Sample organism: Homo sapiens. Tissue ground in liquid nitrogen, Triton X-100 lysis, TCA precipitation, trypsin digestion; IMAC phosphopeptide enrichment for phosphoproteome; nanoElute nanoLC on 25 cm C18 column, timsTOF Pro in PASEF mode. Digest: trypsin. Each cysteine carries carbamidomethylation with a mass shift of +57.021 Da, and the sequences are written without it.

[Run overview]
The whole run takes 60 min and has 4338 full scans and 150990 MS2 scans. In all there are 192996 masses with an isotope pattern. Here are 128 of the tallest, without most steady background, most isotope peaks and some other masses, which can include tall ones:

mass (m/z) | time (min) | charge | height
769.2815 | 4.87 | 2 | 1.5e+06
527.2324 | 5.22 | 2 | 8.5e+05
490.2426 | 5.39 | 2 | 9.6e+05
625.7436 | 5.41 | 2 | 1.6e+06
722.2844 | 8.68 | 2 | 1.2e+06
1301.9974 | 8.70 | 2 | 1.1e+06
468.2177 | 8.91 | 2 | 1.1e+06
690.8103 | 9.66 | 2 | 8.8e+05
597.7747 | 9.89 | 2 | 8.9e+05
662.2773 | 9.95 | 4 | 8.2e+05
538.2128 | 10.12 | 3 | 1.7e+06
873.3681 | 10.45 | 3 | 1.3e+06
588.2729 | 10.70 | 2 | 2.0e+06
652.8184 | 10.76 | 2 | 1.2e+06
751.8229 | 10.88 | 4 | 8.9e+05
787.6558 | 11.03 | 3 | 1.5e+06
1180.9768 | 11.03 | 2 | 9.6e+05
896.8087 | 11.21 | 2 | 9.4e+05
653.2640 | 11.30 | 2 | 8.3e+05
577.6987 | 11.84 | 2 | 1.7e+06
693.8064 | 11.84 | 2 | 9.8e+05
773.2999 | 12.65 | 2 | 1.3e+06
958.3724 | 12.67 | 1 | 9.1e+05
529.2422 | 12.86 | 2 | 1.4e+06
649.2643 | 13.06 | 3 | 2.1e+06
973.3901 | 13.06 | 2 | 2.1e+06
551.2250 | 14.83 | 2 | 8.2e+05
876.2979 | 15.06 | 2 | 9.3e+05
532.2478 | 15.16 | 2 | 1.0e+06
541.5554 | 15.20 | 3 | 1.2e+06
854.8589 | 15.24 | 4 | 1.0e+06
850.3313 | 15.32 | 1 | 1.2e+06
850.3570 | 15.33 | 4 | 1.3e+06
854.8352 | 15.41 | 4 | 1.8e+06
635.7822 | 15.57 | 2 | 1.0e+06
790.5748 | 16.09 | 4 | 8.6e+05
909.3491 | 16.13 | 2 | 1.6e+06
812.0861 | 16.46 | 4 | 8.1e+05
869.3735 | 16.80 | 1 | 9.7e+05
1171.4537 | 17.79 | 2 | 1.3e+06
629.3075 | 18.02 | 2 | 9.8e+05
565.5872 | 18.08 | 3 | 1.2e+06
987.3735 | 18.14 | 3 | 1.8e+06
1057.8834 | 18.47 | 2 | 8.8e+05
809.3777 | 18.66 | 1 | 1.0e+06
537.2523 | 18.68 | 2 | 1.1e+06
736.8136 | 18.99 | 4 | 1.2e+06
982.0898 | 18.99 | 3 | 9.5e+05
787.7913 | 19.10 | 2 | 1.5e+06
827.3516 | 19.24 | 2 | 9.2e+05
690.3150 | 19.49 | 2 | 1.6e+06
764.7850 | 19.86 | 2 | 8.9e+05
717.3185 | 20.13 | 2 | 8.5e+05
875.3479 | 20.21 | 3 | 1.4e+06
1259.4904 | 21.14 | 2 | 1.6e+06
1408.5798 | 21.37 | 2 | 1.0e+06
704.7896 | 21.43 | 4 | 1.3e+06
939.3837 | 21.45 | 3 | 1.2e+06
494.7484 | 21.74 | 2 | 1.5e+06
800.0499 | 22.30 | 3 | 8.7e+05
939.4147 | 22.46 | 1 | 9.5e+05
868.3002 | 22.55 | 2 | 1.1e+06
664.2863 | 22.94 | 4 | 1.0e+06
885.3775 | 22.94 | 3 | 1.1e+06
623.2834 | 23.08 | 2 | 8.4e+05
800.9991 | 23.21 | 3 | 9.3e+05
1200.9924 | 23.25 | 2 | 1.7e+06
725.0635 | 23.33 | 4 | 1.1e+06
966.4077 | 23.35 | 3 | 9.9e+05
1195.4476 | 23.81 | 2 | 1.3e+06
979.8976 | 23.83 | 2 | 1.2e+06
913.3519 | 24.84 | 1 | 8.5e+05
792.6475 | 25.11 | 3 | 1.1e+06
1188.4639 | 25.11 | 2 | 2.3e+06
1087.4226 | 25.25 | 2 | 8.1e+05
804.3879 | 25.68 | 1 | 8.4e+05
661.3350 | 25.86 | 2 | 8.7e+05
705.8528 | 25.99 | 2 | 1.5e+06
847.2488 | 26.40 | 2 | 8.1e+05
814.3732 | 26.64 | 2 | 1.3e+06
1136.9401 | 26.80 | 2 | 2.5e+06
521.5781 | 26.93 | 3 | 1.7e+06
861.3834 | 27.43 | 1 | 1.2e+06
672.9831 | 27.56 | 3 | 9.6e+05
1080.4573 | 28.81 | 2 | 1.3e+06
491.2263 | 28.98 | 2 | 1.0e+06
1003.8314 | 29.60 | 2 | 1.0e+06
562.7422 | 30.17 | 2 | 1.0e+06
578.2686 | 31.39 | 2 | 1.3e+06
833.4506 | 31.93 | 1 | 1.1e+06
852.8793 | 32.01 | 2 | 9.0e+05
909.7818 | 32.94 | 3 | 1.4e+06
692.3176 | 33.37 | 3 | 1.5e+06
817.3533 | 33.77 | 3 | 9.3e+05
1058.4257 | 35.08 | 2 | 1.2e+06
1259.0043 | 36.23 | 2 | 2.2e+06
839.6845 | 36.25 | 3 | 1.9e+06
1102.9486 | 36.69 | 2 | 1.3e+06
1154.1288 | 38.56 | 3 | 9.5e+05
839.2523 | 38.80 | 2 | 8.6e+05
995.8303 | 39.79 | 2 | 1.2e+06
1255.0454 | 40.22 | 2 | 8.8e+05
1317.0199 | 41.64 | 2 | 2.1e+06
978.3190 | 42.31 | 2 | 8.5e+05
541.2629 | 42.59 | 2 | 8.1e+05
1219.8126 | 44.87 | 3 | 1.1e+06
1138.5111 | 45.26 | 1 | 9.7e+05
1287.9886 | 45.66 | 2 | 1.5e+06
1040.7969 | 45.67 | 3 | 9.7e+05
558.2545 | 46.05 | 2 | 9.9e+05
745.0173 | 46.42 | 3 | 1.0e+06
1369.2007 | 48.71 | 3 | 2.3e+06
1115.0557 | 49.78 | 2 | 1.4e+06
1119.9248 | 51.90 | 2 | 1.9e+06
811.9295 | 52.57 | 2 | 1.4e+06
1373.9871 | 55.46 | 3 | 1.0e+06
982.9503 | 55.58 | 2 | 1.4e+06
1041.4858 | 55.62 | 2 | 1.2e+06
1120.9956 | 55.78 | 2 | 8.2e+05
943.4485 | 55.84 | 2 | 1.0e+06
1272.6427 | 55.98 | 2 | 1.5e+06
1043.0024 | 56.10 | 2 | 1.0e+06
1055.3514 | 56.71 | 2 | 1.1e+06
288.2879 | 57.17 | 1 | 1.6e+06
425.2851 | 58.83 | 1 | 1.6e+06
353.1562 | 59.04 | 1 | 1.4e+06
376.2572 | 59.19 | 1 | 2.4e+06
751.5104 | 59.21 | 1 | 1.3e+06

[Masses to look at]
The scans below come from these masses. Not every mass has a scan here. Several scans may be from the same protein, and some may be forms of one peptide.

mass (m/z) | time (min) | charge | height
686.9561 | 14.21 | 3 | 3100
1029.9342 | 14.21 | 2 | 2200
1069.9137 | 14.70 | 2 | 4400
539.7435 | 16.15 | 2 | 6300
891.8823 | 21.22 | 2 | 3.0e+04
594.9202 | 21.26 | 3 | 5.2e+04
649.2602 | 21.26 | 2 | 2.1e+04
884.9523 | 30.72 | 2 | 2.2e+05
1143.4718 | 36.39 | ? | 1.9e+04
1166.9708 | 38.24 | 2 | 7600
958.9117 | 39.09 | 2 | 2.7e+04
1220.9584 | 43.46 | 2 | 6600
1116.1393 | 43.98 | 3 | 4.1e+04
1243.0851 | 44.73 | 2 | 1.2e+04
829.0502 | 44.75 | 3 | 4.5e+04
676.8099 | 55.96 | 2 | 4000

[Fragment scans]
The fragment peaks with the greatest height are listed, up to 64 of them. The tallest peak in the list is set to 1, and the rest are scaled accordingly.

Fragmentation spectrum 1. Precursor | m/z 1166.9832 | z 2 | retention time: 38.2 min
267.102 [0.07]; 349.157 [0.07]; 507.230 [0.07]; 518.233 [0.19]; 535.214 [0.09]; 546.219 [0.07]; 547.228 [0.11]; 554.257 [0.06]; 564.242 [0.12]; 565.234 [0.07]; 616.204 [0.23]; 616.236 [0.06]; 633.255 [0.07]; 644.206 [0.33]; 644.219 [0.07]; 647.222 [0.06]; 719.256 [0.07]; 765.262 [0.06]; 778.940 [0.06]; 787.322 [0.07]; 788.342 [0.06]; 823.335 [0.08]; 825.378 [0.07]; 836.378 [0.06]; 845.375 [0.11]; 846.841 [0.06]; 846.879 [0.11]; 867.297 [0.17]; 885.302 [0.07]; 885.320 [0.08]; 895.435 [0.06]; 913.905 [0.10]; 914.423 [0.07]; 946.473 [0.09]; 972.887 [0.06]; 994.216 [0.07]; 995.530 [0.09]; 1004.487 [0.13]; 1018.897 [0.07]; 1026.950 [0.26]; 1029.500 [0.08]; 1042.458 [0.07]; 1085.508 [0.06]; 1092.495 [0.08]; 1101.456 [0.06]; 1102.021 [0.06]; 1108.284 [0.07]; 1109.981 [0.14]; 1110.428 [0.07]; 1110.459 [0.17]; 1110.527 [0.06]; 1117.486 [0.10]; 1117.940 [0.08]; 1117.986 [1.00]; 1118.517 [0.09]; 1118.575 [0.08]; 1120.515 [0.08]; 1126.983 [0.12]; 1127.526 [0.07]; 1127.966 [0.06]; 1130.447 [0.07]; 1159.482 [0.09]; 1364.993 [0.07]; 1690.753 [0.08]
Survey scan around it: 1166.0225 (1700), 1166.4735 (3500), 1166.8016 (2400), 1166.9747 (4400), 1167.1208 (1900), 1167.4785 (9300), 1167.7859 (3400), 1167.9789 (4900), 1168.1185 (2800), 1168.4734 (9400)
What each peak is:
| m/z | ion |
|---|---|
| 507.230 | y4+ |
| 518.233 | int PEHPG |
| 644.206 | b5+ |
| 788.342 | y15-NH3++ |
| 836.378 | y16-H2O++ |
| 845.375 | y16++ |
| 867.297 | b8-H2O+ |
| 885.320 | b8+ |
| 913.905 | y17++ |
| 946.473 | y8+ |
| 1026.950 | y19++ |
| 1110.459 | y20++ |
| 1117.986 | precursor-H3PO4++ |
Candidate sequences:
#1 [+42.0106]-AS[+79.9663]PEHPGSPGCMGPITQCTAR 90%
Protein: Sorting nexin-20 (SNX20, Q7Z614)

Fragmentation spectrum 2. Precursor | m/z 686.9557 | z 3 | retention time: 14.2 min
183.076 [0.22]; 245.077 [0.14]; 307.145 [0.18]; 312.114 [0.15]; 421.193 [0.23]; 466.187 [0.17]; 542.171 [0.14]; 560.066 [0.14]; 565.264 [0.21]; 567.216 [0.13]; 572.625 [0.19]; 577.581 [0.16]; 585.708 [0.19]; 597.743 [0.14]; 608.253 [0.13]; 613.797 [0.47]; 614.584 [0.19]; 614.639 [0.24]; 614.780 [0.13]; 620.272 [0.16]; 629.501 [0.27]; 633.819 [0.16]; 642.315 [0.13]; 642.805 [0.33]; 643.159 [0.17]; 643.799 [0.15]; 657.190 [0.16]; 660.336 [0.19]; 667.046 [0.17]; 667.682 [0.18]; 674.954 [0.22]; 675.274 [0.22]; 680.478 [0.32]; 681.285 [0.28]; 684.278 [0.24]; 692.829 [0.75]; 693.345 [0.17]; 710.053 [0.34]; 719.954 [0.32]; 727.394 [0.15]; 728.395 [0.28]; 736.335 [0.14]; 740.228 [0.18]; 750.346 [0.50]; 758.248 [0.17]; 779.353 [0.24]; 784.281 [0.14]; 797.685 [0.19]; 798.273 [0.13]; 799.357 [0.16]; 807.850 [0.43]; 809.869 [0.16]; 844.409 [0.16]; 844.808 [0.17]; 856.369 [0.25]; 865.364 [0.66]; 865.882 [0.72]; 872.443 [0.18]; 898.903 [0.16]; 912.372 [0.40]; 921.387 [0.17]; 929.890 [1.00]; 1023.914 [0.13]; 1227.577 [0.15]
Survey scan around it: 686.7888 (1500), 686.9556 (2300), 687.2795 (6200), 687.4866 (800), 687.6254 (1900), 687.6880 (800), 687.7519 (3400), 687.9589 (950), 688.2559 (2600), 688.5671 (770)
What each peak is:
| m/z | ion |
|---|---|
| 183.076 | b2-H2O+ |
| 312.114 | b3-H2O+ |
| 542.171 | b5-H2O+ |
| 565.264 | y10++ |
| 613.797 | y11++ |
| 642.315 | y12++ |
| 657.190 | b6-H2O+ |
| 681.285 | precursor-NH3+++ |
| 692.829 | y13++ |
| 727.394 | y6+ |
| 750.346 | y14++ |
| 758.248 | b7-H2O+ |
| 799.357 | y15-NH3++ |
| 807.850 | y15++ |
| 856.369 | y16-H2O++ |
| 865.364 | y16++ |
| 921.387 | y17-NH3++ |
| 929.890 | y17++ |
Candidate sequences:
#1 EAEDDDTGPEEGSPPKEEK 99%
Protein: Trans-Golgi network integral membrane protein 2 (TGOLN2, O43493)

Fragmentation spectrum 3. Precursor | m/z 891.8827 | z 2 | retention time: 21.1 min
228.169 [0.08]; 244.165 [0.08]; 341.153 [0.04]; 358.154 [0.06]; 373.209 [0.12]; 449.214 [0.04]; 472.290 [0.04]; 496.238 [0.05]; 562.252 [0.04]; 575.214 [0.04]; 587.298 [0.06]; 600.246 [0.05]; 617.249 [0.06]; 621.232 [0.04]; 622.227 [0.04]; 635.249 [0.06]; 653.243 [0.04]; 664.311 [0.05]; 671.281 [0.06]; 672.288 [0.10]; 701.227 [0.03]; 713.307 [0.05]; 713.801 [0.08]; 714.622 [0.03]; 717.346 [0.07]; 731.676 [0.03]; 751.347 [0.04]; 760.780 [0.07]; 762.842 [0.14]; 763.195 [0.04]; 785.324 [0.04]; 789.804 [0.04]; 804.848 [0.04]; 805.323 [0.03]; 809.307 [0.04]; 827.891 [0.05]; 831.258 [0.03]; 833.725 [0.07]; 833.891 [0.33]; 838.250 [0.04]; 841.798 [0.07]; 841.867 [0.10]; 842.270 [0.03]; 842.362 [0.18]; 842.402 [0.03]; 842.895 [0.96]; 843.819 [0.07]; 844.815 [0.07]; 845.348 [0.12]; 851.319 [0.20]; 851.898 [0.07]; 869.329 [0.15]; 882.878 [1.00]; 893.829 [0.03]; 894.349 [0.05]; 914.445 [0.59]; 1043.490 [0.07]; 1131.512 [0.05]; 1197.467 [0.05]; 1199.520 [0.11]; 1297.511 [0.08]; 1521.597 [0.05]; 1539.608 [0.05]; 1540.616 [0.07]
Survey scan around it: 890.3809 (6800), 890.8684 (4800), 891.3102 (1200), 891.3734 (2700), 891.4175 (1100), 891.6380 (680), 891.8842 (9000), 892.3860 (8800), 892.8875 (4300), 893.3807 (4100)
What each peak is:
| m/z | ion |
|---|---|
| 228.169 | int VK |
| 244.165 | y2+ |
| 358.154 | b3+ |
| 373.209 | y3+ |
| 449.214 | y8-NH3++ |
| 587.298 | y5+ |
| 635.249 | b5-H2O+ |
| 653.243 | b5+ |
| 664.311 | y12-H3PO4++ |
| 671.281 | int PTEDVE |
| 713.307 | y12++ |
| 762.842 | y13++ |
| 842.895 | precursor-H3PO4++ |
| 851.319 | b7-H2O+ |
| 869.329 | b7+ |
| 882.878 | precursor-H2O++ |
| 914.445 | y8+ |
| 1043.490 | y9+ |
| 1199.520 | y11-H3PO4+ |
| 1297.511 | y11+ |
| 1521.597 | b13-H2O+ |
| 1539.608 | b13+ |
| 1540.616 | b13+ M+1 |
Candidate sequences:
#1 EEVKS[+79.9663]SEPTEDVEPK 95%
Protein: Trans-Golgi network integral membrane protein 2 (TGOLN2, O43493)

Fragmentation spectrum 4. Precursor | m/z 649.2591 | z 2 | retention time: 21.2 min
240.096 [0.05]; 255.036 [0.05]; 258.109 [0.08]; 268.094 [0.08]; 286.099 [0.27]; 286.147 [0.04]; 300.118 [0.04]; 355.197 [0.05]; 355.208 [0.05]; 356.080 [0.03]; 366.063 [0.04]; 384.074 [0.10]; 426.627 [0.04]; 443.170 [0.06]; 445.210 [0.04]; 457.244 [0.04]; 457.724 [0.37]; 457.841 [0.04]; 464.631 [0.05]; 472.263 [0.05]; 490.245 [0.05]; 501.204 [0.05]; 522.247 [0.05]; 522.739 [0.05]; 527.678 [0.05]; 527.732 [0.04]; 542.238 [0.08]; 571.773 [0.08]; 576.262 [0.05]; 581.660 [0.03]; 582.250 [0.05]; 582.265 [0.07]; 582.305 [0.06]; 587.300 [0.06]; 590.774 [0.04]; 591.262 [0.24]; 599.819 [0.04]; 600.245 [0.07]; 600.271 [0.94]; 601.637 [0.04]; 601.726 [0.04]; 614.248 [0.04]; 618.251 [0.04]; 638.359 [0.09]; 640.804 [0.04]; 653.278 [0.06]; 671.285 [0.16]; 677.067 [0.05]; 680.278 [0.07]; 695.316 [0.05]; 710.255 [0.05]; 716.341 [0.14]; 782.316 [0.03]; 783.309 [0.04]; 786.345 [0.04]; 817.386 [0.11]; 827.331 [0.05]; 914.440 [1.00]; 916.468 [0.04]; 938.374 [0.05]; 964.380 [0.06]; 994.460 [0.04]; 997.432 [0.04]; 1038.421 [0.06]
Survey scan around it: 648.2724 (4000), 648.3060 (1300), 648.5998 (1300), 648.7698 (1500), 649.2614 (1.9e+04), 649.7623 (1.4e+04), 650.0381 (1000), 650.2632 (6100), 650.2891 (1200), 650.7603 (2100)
Compared with scan 3, this peptide measures about 485.25 Da lighter. Shared peaks include that scan's y5+ and y8+. Moved by the same mass: scan 3's b7+ to 384.074 (b3+ here).
What each peak is:
| m/z | ion |
|---|---|
| 255.036 | b2+ |
| 286.099 | b3-H3PO4+ |
| 355.197 | y3-H2O+ |
| 356.080 | a3+ |
| 366.063 | b3-H2O+ |
| 384.074 | b3+ |
| 457.724 | y8++ |
| 522.247 | y9++ |
| 542.238 | int PTEDV |
| 587.300 | y5+ |
| 600.271 | precursor-H3PO4++ |
| 671.285 | int PTEDVE |
| 716.341 | y6+ |
| 817.386 | y7+ |
| 827.331 | b8-H3PO4+ |
| 914.440 | y8+ |
Candidate sequences:
#1 S[+79.9663]SEPTEDVEPK 75%
#2 SS[+79.9663]EPTEDVEPK 25%
Protein: Trans-Golgi network integral membrane protein 2 (TGOLN2, O43493)

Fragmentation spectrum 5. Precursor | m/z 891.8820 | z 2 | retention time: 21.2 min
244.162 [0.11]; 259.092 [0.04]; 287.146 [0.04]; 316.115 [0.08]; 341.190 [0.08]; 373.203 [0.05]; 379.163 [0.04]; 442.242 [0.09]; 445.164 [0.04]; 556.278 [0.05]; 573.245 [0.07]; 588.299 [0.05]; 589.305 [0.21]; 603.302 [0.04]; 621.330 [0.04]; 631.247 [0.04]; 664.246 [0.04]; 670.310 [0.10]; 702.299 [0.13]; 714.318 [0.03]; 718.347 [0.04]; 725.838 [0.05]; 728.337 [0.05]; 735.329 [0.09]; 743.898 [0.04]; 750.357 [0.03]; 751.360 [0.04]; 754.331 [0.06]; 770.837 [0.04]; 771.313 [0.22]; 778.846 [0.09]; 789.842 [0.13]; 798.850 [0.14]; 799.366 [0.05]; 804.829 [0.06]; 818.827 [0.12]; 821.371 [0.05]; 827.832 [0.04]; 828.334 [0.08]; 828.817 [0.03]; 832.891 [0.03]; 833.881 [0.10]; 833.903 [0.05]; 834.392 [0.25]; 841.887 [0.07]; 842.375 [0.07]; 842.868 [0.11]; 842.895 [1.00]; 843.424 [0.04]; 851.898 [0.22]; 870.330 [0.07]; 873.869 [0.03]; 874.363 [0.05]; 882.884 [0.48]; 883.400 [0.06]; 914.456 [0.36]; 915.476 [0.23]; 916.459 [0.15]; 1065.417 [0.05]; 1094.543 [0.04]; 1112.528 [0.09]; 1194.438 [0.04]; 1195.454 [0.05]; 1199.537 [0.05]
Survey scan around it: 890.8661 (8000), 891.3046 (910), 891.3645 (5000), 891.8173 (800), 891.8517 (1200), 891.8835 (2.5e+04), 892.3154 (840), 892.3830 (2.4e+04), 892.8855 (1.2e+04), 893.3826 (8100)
What each peak is:
| m/z | ion |
|---|---|
| 244.162 | y2+ |
| 259.092 | b2+ |
| 373.203 | y3+ |
| 754.331 | y13-NH3++ |
| 799.366 | y7-H2O+ |
| 818.827 | b14++ |
| 842.895 | precursor-H3PO4++ |
| 882.884 | precursor-H2O++ |
| 914.456 | y8+ |
| 1199.537 | y11-H3PO4+ |
Candidate sequences:
#1 EEVKS[+79.9663]SEPTEDVEPK 40%
#2 EEVKSS[+79.9663]EPTEDVEPK 35%
#3 EEVKSSEPT[+79.9663]EDVEPK 15%
Protein: Trans-Golgi network integral membrane protein 2 (TGOLN2, O43493)

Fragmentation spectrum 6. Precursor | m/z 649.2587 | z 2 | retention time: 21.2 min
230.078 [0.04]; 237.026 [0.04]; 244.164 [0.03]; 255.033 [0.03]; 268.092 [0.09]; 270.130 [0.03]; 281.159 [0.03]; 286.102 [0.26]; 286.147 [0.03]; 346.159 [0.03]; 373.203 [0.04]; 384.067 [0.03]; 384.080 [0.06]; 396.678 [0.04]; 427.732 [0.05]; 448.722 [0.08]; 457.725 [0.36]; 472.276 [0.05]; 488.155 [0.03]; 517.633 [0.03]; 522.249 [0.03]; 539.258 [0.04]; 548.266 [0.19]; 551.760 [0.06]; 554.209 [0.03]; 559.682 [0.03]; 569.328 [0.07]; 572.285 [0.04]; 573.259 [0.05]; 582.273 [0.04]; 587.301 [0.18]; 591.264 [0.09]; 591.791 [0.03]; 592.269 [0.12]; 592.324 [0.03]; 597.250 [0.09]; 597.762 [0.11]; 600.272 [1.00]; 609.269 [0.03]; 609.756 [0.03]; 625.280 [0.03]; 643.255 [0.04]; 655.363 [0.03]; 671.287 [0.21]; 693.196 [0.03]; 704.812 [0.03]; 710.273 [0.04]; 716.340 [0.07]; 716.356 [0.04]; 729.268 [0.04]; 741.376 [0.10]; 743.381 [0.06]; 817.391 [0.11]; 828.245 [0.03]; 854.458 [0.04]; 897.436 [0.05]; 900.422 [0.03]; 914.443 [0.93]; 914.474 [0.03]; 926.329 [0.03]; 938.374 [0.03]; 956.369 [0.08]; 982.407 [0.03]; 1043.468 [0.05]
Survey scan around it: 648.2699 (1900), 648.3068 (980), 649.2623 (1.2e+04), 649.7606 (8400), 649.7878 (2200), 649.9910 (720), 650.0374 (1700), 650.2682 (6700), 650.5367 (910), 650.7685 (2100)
Against scan 3, the neutral mass is about 485.25 Da lighter. The peaks in common include scan 3's y2+, y3+, y5+ and y8+. Shifted by that mass: scan 3's b7+ to 384.080 (b3+ here).
What each peak is:
| m/z | ion |
|---|---|
| 237.026 | b2-H2O+ |
| 244.164 | y2+ |
| 255.033 | b2+ |
| 286.102 | b3-H3PO4+ |
| 373.203 | y3+ |
| 384.080 | b3+ |
| 448.722 | y8-H2O++ |
| 457.725 | y8++ |
| 472.276 | y4+ |
| 522.249 | y9++ |
| 587.301 | y5+ |
| 600.272 | precursor-H3PO4++ |
| 671.287 | int PTEDVE |
| 716.340 | y6+ |
| 817.391 | y7+ |
| 914.443 | y8+ |
| 956.369 | b9-H3PO4+ |
Candidate sequences:
#1 S[+79.9663]SEPTEDVEPK 75%
#2 SS[+79.9663]EPTEDVEPK 25%
Protein: Trans-Golgi network integral membrane protein 2 (TGOLN2, O43493)

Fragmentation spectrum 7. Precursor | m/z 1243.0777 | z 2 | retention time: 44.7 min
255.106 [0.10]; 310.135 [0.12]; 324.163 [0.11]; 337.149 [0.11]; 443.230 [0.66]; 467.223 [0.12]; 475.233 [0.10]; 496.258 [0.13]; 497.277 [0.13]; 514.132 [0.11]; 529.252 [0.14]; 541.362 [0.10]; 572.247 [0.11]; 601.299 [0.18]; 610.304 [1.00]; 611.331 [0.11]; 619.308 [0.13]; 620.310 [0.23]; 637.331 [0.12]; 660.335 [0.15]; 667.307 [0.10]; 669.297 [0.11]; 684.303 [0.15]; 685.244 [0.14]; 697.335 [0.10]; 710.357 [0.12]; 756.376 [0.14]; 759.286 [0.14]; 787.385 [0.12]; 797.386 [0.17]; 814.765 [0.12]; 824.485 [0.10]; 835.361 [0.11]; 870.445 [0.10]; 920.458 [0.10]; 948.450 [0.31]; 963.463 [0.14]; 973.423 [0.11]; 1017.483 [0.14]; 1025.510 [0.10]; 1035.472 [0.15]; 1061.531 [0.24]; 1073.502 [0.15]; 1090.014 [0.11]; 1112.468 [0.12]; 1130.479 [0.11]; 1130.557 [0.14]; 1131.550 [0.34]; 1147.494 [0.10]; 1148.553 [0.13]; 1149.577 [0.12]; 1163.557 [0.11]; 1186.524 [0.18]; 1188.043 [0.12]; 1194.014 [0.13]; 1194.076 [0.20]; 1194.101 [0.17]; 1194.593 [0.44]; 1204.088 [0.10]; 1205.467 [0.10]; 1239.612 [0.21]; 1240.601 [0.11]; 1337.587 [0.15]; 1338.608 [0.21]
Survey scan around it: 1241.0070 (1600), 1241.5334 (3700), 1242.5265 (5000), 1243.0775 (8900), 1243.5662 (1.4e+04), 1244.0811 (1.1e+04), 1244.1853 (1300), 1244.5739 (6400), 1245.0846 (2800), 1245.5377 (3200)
What each peak is:
| m/z | ion |
|---|---|
| 443.230 | b4+ |
| 610.304 | y5+ |
| 620.310 | y12-H3PO4++ |
| 669.297 | y12++ |
| 710.357 | b7-H2O+ |
| 759.286 | y6-H2O+ |
| 797.386 | b8-H2O+ |
| 948.450 | y9-H3PO4+ |
| 973.423 | y18++ |
| 1061.531 | b10+ |
| 1090.014 | b21-H2O++ |
| 1130.557 | b11-H2O+ |
| 1147.494 | b22-NH3++ |
| 1148.553 | b11+ |
| 1186.524 | y22++ |
| 1194.101 | precursor-H3PO4++ |
| 1194.593 | precursor-H3PO4++ M+1 |
| 1239.612 | y12-H3PO4+ |
| 1337.587 | y12+ |
Candidate sequences:
#1 IPMTPTSSFVSPPPPTAS[+79.9663]PHSNR 55%
#2 IPMTPTSSFVSPPPPT[+79.9663]ASPHSNR 35%
Protein: Interferon regulatory factor 2-binding protein 2 (IRF2BP2, Q7Z5L9)

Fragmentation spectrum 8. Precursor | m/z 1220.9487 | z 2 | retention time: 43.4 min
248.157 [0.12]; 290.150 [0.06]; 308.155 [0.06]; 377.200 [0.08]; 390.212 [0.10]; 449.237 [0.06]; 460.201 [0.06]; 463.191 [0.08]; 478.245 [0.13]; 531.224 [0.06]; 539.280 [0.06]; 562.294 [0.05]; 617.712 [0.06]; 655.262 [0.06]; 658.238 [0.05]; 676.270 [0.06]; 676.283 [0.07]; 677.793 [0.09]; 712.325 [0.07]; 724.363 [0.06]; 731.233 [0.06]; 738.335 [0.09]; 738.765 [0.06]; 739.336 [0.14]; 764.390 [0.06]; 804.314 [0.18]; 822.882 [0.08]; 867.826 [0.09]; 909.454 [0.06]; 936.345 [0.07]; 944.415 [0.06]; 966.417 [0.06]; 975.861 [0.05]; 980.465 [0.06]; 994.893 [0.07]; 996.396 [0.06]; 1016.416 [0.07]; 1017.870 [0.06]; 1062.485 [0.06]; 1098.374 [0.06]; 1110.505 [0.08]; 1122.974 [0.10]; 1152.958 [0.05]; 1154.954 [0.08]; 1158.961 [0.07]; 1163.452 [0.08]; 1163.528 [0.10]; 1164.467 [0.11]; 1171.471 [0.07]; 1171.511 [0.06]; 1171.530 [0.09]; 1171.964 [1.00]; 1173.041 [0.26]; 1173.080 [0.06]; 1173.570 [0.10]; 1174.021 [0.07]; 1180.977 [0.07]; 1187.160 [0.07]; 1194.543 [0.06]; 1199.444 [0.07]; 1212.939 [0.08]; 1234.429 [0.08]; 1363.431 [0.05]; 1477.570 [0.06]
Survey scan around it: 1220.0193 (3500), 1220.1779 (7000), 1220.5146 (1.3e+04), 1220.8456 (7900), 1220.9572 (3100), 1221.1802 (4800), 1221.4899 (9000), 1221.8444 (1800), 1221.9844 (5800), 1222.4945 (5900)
What each peak is:
| m/z | ion |
|---|---|
| 248.157 | y2+ |
| 377.200 | y3+ |
| 478.245 | y4+ |
| 617.712 | b10-H3PO4++ |
| 658.238 | b5-NH3+ |
| 731.233 | b11++ |
| 738.335 | y6+ |
| 804.314 | b6+ |
| 867.826 | b14-H3PO4++ |
| 980.465 | y8+ |
| 1171.964 | precursor-H3PO4++ |
| 1234.429 | b10-H3PO4+ |
Candidate sequences:
#1 REEEMEMS[+79.9663]DDEIEEMTETK 90%
Protein: Ecto-NOX disulfide-thiol exchanger 2 (ENOX2, Q16206)

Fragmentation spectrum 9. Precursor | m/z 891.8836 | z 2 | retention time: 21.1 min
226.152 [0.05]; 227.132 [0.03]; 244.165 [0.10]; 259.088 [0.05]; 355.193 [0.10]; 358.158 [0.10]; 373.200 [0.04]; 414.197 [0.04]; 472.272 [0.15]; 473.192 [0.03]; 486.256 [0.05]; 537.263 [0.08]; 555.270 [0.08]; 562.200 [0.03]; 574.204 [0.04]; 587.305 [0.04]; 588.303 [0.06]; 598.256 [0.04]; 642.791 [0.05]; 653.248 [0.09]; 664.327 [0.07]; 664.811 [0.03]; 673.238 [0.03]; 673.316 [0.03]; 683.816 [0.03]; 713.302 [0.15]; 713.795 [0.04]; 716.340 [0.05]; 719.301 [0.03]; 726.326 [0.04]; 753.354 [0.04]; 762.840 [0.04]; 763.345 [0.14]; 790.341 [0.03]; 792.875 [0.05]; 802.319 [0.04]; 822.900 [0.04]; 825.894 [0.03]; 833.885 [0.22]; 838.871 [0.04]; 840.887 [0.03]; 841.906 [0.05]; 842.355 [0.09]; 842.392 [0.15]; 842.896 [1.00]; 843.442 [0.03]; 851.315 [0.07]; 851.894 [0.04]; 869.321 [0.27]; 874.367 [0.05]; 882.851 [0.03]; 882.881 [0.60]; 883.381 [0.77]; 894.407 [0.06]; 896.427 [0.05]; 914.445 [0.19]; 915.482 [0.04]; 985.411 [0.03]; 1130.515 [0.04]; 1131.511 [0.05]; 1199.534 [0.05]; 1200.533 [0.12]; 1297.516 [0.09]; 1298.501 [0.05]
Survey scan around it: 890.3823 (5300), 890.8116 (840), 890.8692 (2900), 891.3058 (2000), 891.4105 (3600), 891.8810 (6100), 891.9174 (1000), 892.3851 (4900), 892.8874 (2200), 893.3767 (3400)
Same precursor as scan 3 and at about the same time. Shared peaks include that scan's b7+, y2+, y3+, y5+, y8+, y11+, y12++ and y13++.
What each peak is:
| m/z | ion |
|---|---|
| 226.152 | y2-H2O+ |
| 244.165 | y2+ |
| 259.088 | b2+ |
| 355.193 | y3-H2O+ |
| 358.158 | b3+ |
| 373.200 | y3+ |
| 472.272 | y4+ |
| 486.256 | b4+ |
| 555.270 | b5-H3PO4+ |
| 587.305 | y5+ |
| 653.248 | b5+ |
| 664.327 | y12-H3PO4++ |
| 713.302 | y12++ |
| 716.340 | y6+ |
| 762.840 | y13++ |
| 842.896 | precursor-H3PO4++ |
| 851.315 | b7-H2O+ |
| 869.321 | b7+ |
| 882.881 | precursor-H2O++ |
| 883.381 | precursor-NH3++ |
| 896.427 | y8-H2O+ |
| 914.445 | y8+ |
| 1130.515 | y10+ |
| 1131.511 | y10+ M+1 |
| 1199.534 | y11-H3PO4+ |
| 1297.516 | y11+ |
Candidate sequences:
#1 EEVKS[+79.9663]SEPTEDVEPK 99%
Protein: Trans-Golgi network integral membrane protein 2 (TGOLN2, O43493)

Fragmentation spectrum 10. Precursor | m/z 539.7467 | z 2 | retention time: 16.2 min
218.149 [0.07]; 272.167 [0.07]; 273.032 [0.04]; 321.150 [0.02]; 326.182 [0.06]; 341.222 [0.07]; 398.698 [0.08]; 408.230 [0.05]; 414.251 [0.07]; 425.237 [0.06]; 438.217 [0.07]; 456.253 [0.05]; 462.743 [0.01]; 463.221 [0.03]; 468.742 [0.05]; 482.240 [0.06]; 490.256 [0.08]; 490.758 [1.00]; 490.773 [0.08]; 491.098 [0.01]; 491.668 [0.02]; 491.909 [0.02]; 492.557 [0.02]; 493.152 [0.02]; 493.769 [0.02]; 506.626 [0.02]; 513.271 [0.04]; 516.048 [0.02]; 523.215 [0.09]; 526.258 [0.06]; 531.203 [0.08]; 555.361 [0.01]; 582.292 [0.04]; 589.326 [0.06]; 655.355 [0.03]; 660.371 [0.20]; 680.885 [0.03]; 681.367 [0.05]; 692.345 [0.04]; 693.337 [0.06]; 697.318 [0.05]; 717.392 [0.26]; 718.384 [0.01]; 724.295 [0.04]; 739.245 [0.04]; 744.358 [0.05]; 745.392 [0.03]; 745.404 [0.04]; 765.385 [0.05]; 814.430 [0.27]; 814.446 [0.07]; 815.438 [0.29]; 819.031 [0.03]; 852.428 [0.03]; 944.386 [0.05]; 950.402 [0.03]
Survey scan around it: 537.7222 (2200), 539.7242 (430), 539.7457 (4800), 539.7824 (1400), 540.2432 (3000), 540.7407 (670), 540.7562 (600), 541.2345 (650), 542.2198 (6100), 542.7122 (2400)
What each peak is:
| m/z | ion |
|---|---|
| 218.149 | y2+ |
| 456.253 | y11++ |
| 660.371 | y8+ |
| 692.345 | b9-H3PO4+ |
| 717.392 | y9+ |
| 814.446 | y10+ |
Candidate sequences:
#1 S[+79.9663]PPGAAASAAAK 99%
Protein: Interferon regulatory factor 2-binding protein 2 (IRF2BP2, Q7Z5L9)

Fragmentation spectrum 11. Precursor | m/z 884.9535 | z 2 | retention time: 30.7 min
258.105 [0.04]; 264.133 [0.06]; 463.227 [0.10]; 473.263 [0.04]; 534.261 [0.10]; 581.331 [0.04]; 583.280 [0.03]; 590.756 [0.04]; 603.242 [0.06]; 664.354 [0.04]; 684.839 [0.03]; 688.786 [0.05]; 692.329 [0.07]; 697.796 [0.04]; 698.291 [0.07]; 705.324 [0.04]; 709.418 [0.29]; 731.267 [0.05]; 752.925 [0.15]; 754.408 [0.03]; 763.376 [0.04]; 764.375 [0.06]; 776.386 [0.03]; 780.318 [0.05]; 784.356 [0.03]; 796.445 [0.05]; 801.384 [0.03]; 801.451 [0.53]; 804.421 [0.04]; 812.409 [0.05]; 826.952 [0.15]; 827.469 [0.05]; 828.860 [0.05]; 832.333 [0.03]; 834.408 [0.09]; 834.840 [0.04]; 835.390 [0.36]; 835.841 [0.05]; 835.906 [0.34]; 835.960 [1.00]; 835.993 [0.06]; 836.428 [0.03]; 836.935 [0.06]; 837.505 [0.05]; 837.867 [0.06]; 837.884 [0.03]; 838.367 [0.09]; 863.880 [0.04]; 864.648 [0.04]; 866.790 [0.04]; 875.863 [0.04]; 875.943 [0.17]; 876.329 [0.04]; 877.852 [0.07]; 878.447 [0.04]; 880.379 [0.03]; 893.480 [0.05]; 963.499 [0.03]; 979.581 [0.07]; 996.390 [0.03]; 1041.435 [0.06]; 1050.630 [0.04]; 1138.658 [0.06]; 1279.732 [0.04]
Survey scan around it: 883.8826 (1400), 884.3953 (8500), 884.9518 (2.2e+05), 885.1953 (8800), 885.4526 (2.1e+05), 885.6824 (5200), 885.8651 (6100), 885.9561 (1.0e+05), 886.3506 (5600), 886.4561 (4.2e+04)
What each peak is:
| m/z | ion |
|---|---|
| 264.133 | b3-H3PO4+ |
| 463.227 | b6-H3PO4+ |
| 534.261 | b7-H3PO4+ |
| 692.329 | b9-H3PO4+ |
| 709.418 | y7+ |
| 752.925 | y17++ |
| 763.376 | b10-H3PO4+ |
| 776.386 | b17++ |
| 801.451 | y18++ |
| 834.408 | b11-H3PO4+ |
| 835.960 | precursor-H3PO4++ |
| 837.505 | y8+ |
| 875.943 | precursor-H2O++ |
| 979.581 | y10+ |
| 1050.630 | y11+ |
| 1279.732 | y14+ |
Candidate sequences:
#1 S[+79.9663]PPGAAASAAAKPPPLSAK 99%
Protein: Interferon regulatory factor 2-binding protein 2 (IRF2BP2, Q7Z5L9)

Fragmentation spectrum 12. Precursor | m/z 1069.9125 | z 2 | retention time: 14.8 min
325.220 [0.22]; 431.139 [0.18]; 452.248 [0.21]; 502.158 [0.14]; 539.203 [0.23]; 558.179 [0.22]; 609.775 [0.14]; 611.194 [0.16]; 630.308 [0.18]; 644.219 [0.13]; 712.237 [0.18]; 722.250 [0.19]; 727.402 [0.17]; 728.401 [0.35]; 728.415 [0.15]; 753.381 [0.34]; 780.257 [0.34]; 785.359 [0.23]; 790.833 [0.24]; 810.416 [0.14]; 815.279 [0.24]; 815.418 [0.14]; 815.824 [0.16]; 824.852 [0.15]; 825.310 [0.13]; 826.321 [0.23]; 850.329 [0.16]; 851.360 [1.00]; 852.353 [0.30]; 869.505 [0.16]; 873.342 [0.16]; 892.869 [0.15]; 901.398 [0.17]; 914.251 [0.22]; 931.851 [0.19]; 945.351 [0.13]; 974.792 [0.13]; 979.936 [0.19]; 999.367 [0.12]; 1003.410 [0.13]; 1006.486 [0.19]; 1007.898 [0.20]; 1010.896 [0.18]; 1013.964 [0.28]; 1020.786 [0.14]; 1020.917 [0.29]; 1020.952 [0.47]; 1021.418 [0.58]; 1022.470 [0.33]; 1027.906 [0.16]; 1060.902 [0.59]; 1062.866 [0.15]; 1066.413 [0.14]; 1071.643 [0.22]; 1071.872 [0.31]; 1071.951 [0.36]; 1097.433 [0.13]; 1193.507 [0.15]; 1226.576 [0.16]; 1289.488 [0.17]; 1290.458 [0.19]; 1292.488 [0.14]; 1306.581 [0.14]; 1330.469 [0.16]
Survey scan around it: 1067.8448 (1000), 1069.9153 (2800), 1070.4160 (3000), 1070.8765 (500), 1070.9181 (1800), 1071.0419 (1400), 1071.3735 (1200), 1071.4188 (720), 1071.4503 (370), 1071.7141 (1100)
What each peak is:
| m/z | ion |
|---|---|
| 727.402 | y6+ |
| 815.279 | b8-H2O+ |
| 1020.917 | precursor-H3PO4++ |
| 1021.418 | precursor-H3PO4++ M+1 |
| 1060.902 | precursor-H2O++ |
| 1306.581 | y11+ |
Candidate sequences:
#1 EAEDDDTGPEEGS[+79.9663]PPKEEK 55%
Protein: Trans-Golgi network integral membrane protein 2 (TGOLN2, O43493), if the peptide is right

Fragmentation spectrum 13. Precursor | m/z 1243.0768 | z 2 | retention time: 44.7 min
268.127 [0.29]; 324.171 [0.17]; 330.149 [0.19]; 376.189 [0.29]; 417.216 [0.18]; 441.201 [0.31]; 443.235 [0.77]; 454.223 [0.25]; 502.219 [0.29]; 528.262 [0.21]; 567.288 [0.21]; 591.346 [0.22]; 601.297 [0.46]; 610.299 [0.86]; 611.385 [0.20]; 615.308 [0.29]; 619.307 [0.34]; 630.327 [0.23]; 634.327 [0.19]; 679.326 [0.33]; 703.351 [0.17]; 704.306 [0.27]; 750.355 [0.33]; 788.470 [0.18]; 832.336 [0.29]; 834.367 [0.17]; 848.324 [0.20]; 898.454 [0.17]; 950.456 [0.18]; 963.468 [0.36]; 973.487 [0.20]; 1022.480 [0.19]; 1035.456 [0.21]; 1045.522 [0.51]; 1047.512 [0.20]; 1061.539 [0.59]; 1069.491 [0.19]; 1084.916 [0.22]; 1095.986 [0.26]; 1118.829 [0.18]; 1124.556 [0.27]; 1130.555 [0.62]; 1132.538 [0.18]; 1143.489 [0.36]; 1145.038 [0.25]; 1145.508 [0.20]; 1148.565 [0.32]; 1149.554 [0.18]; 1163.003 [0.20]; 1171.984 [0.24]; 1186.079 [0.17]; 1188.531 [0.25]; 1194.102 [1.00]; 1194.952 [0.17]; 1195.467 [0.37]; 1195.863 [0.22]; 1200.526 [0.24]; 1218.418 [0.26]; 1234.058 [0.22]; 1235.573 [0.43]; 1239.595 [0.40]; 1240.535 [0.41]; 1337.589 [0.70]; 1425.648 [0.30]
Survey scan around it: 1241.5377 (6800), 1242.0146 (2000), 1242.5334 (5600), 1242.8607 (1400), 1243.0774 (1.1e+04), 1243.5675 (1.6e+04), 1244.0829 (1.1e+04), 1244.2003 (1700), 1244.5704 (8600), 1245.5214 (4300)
What each peak is:
| m/z | ion |
|---|---|
| 324.171 | b3-H2O+ |
| 376.189 | y3+ |
| 443.235 | b4+ |
| 610.299 | y5+ |
| 619.307 | int PTSSFV |
| 679.326 | y6-H3PO4+ |
| 704.306 | y13-NH3++ |
| 750.355 | y7-H3PO4+ |
| 848.324 | y7+ |
| 1045.522 | y10-H3PO4+ |
| 1061.539 | b10+ |
| 1130.555 | b11-H2O+ |
| 1143.489 | y10+ |
| 1148.565 | b11+ |
| 1194.102 | precursor-H3PO4++ |
| 1234.058 | precursor-H2O++ |
| 1239.595 | y12-H3PO4+ |
| 1240.535 | y11+ |
| 1337.589 | y12+ |
Candidate sequences:
#1 IPMTPTSSFVSPPPPTAS[+79.9663]PHSNR 90%
Protein: Interferon regulatory factor 2-binding protein 2 (IRF2BP2, Q7Z5L9)

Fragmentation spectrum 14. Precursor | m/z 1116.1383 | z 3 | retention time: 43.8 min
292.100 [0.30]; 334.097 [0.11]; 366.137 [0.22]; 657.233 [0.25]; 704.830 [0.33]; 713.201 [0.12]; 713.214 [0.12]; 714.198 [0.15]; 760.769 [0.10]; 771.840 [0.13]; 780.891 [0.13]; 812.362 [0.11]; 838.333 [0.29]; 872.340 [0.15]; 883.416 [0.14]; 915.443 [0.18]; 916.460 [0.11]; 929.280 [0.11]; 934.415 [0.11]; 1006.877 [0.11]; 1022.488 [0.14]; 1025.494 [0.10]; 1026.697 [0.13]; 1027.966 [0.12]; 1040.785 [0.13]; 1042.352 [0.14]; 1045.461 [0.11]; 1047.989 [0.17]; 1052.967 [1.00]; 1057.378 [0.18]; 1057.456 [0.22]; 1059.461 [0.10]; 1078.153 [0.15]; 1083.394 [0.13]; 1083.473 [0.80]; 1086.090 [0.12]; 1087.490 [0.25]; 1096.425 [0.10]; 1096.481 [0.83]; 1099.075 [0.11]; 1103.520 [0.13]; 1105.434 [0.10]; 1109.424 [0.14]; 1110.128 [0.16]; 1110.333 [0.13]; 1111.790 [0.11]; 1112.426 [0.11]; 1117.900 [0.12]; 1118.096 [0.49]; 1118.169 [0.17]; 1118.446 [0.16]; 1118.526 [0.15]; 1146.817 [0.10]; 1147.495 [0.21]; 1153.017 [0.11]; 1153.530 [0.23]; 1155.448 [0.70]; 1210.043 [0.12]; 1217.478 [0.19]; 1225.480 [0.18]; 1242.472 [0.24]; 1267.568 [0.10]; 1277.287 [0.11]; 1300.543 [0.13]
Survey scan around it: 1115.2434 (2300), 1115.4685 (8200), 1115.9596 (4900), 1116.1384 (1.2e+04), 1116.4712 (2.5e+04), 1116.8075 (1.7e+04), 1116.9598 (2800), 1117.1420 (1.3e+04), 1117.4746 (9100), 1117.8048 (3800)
What each peak is:
| m/z | ion |
|---|---|
| 713.201 | b6+ |
| 929.280 | b8+ |
| 1025.494 | y9-H3PO4+ |
| 1042.352 | b9+ |
| 1052.967 | y18++ |
| 1057.456 | b10-H3PO4+ |
| 1083.473 | precursor-H3PO4+++ |
| 1087.490 | y19-H2O++ |
| 1096.481 | y19++ |
| 1105.434 | y9-H2O+ |
| 1110.128 | precursor-H2O+++ |
| 1153.017 | y20++ |
| 1155.448 | b10+ |
| 1242.472 | b11+ |
Candidate sequences:
#1 T[+79.9663]ESGEETDLISPPQEEVKSSEPT[+79.9663]EDVEPK 15%
#2 T[+79.9663]ESGEETDLISPPQEEVKS[+79.9663]SEPTEDVEPK 15%
#3 T[+79.9663]ESGEETDLISPPQEEVKSS[+79.9663]EPTEDVEPK 15%
#4 TES[+79.9663]GEETDLISPPQEEVKSSEPT[+79.9663]EDVEPK 5%
Protein: Trans-Golgi network integral membrane protein 2 (TGOLN2, O43493), if the peptide is right

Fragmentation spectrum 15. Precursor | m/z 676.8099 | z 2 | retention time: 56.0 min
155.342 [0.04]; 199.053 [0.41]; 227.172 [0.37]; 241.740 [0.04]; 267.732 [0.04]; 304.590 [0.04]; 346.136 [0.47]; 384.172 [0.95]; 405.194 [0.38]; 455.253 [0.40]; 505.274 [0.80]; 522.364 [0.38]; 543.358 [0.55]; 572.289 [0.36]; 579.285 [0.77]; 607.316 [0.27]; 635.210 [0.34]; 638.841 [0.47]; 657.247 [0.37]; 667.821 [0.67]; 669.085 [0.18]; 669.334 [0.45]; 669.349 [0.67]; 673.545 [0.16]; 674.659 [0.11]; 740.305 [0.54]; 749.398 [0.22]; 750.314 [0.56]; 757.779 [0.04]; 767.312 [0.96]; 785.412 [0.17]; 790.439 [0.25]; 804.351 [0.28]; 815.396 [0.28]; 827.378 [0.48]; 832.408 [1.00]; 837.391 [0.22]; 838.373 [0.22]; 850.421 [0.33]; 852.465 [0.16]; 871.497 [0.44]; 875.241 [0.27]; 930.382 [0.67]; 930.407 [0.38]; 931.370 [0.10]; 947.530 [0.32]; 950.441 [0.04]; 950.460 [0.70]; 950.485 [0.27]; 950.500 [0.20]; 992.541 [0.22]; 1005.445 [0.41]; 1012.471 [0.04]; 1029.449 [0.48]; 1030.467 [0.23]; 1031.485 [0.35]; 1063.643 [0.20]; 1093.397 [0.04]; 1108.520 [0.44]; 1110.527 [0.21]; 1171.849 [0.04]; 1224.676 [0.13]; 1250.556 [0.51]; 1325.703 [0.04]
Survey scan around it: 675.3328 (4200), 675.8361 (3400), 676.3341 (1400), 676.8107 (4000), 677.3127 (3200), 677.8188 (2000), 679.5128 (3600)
What each peak is: nothing assigned
Candidate sequences: no reliable match

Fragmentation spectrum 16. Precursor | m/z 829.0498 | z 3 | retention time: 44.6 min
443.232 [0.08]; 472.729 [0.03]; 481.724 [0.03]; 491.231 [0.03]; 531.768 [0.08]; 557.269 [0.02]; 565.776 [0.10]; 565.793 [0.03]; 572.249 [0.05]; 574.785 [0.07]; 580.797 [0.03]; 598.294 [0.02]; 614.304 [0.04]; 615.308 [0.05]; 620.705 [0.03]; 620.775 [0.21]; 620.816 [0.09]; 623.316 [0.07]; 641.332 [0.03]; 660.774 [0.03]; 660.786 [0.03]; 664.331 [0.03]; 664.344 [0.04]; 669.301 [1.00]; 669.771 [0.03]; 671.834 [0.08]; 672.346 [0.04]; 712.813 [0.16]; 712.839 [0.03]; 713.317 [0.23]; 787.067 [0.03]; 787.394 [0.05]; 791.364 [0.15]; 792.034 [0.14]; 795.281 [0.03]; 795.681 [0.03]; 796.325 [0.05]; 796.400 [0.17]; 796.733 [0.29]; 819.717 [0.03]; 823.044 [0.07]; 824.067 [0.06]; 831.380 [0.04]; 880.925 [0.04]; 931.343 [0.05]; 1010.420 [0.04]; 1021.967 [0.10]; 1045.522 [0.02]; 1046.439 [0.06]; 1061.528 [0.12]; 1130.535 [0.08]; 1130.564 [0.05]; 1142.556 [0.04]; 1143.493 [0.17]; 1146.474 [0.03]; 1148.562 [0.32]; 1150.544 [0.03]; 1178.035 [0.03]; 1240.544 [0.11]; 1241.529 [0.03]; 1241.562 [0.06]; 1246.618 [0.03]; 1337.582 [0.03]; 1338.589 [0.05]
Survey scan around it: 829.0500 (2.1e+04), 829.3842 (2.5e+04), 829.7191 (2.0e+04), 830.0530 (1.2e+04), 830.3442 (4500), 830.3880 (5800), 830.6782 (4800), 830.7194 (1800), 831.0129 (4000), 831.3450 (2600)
The same neutral mass as scan 13, at another charge and at about the same time. Shared peaks include that scan's b4+, b10+, b11+, y10+ and y11+.
What each peak is:
| m/z | ion |
|---|---|
| 443.232 | b4+ |
| 572.249 | y10++ |
| 620.775 | y11++ |
| 623.316 | b6-H2O+ |
| 641.332 | b6+ |
| 660.786 | y12-NH3++ |
| 669.301 | y12++ |
| 712.813 | y13++ |
| 713.317 | y13++ M+1 |
| 791.364 | y22+++ |
| 796.400 | precursor-H3PO4+++ |
| 796.733 | precursor-H3PO4+++ M+1 |
| 823.044 | precursor-H2O+++ |
| 1021.967 | y19++ |
| 1045.522 | y10-H3PO4+ |
| 1046.439 | y9+ |
| 1061.528 | b10+ |
| 1142.556 | y11-H3PO4+ |
| 1143.493 | y10+ |
| 1148.562 | b11+ |
| 1240.544 | y11+ |
Candidate sequences:
#1 IPMTPTSSFVSPPPPTAS[+79.9663]PHSNR 65%
#2 IPMTPTSSFVSPPPPTASPHS[+79.9663]NR 20%
Protein: Interferon regulatory factor 2-binding protein 2 (IRF2BP2, Q7Z5L9)

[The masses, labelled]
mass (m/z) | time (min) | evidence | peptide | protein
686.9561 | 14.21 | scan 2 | EAEDDDTGPEEGSPPKEEK | TGOLN2
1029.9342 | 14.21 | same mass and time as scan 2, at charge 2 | EAEDDDTGPEEGSPPKEEK | TGOLN2
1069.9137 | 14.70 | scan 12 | EAEDDDTGPEEGS[+79.9663]PPKEEK (uncertain) | TGOLN2, if the peptide is right
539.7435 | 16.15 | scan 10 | S[+79.9663]PPGAAASAAAK | IRF2BP2
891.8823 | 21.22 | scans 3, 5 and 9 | EEVKS[+79.9663]SEPTEDVEPK | TGOLN2
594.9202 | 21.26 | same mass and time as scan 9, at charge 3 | EEVKS[+79.9663]SEPTEDVEPK | TGOLN2
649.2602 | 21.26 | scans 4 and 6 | S[+79.9663]SEPTEDVEPK (site uncertain) | TGOLN2
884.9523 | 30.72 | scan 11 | S[+79.9663]PPGAAASAAAKPPPLSAK | IRF2BP2
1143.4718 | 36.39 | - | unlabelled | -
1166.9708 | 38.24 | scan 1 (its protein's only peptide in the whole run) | [+42.0106]-AS[+79.9663]PEHPGSPGCMGPITQCTAR | SNX20 (rests on one peptide)
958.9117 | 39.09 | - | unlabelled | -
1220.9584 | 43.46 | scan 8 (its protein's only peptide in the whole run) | REEEMEMS[+79.9663]DDEIEEMTETK | ENOX2 (rests on one peptide)
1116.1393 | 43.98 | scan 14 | T[+79.9663]ESGEETDLISPPQEEVKSSEPT[+79.9663]EDVEPK (only a guess) | TGOLN2, if the peptide is right
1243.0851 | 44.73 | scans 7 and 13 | IPMTPTSSFVSPPPPTAS[+79.9663]PHSNR | IRF2BP2
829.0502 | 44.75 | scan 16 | IPMTPTSSFVSPPPPTAS[+79.9663]PHSNR (site uncertain) | IRF2BP2
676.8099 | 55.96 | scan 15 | unlabelled | -

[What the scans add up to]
- Scans 2, 3, 4, 5, 6 and 9: 3 peptides of Trans-Golgi network integral membrane protein 2 (TGOLN2, O43493). These scans cover residues 310-343 of its 437 residues. Scans 12 and 14 may belong here too.
- Scans 7, 10, 11, 13 and 16: 3 peptides of Interferon regulatory factor 2-binding protein 2 (IRF2BP2, Q7Z5L9). These scans cover residues 71-89 and 389-411 of its 587 residues.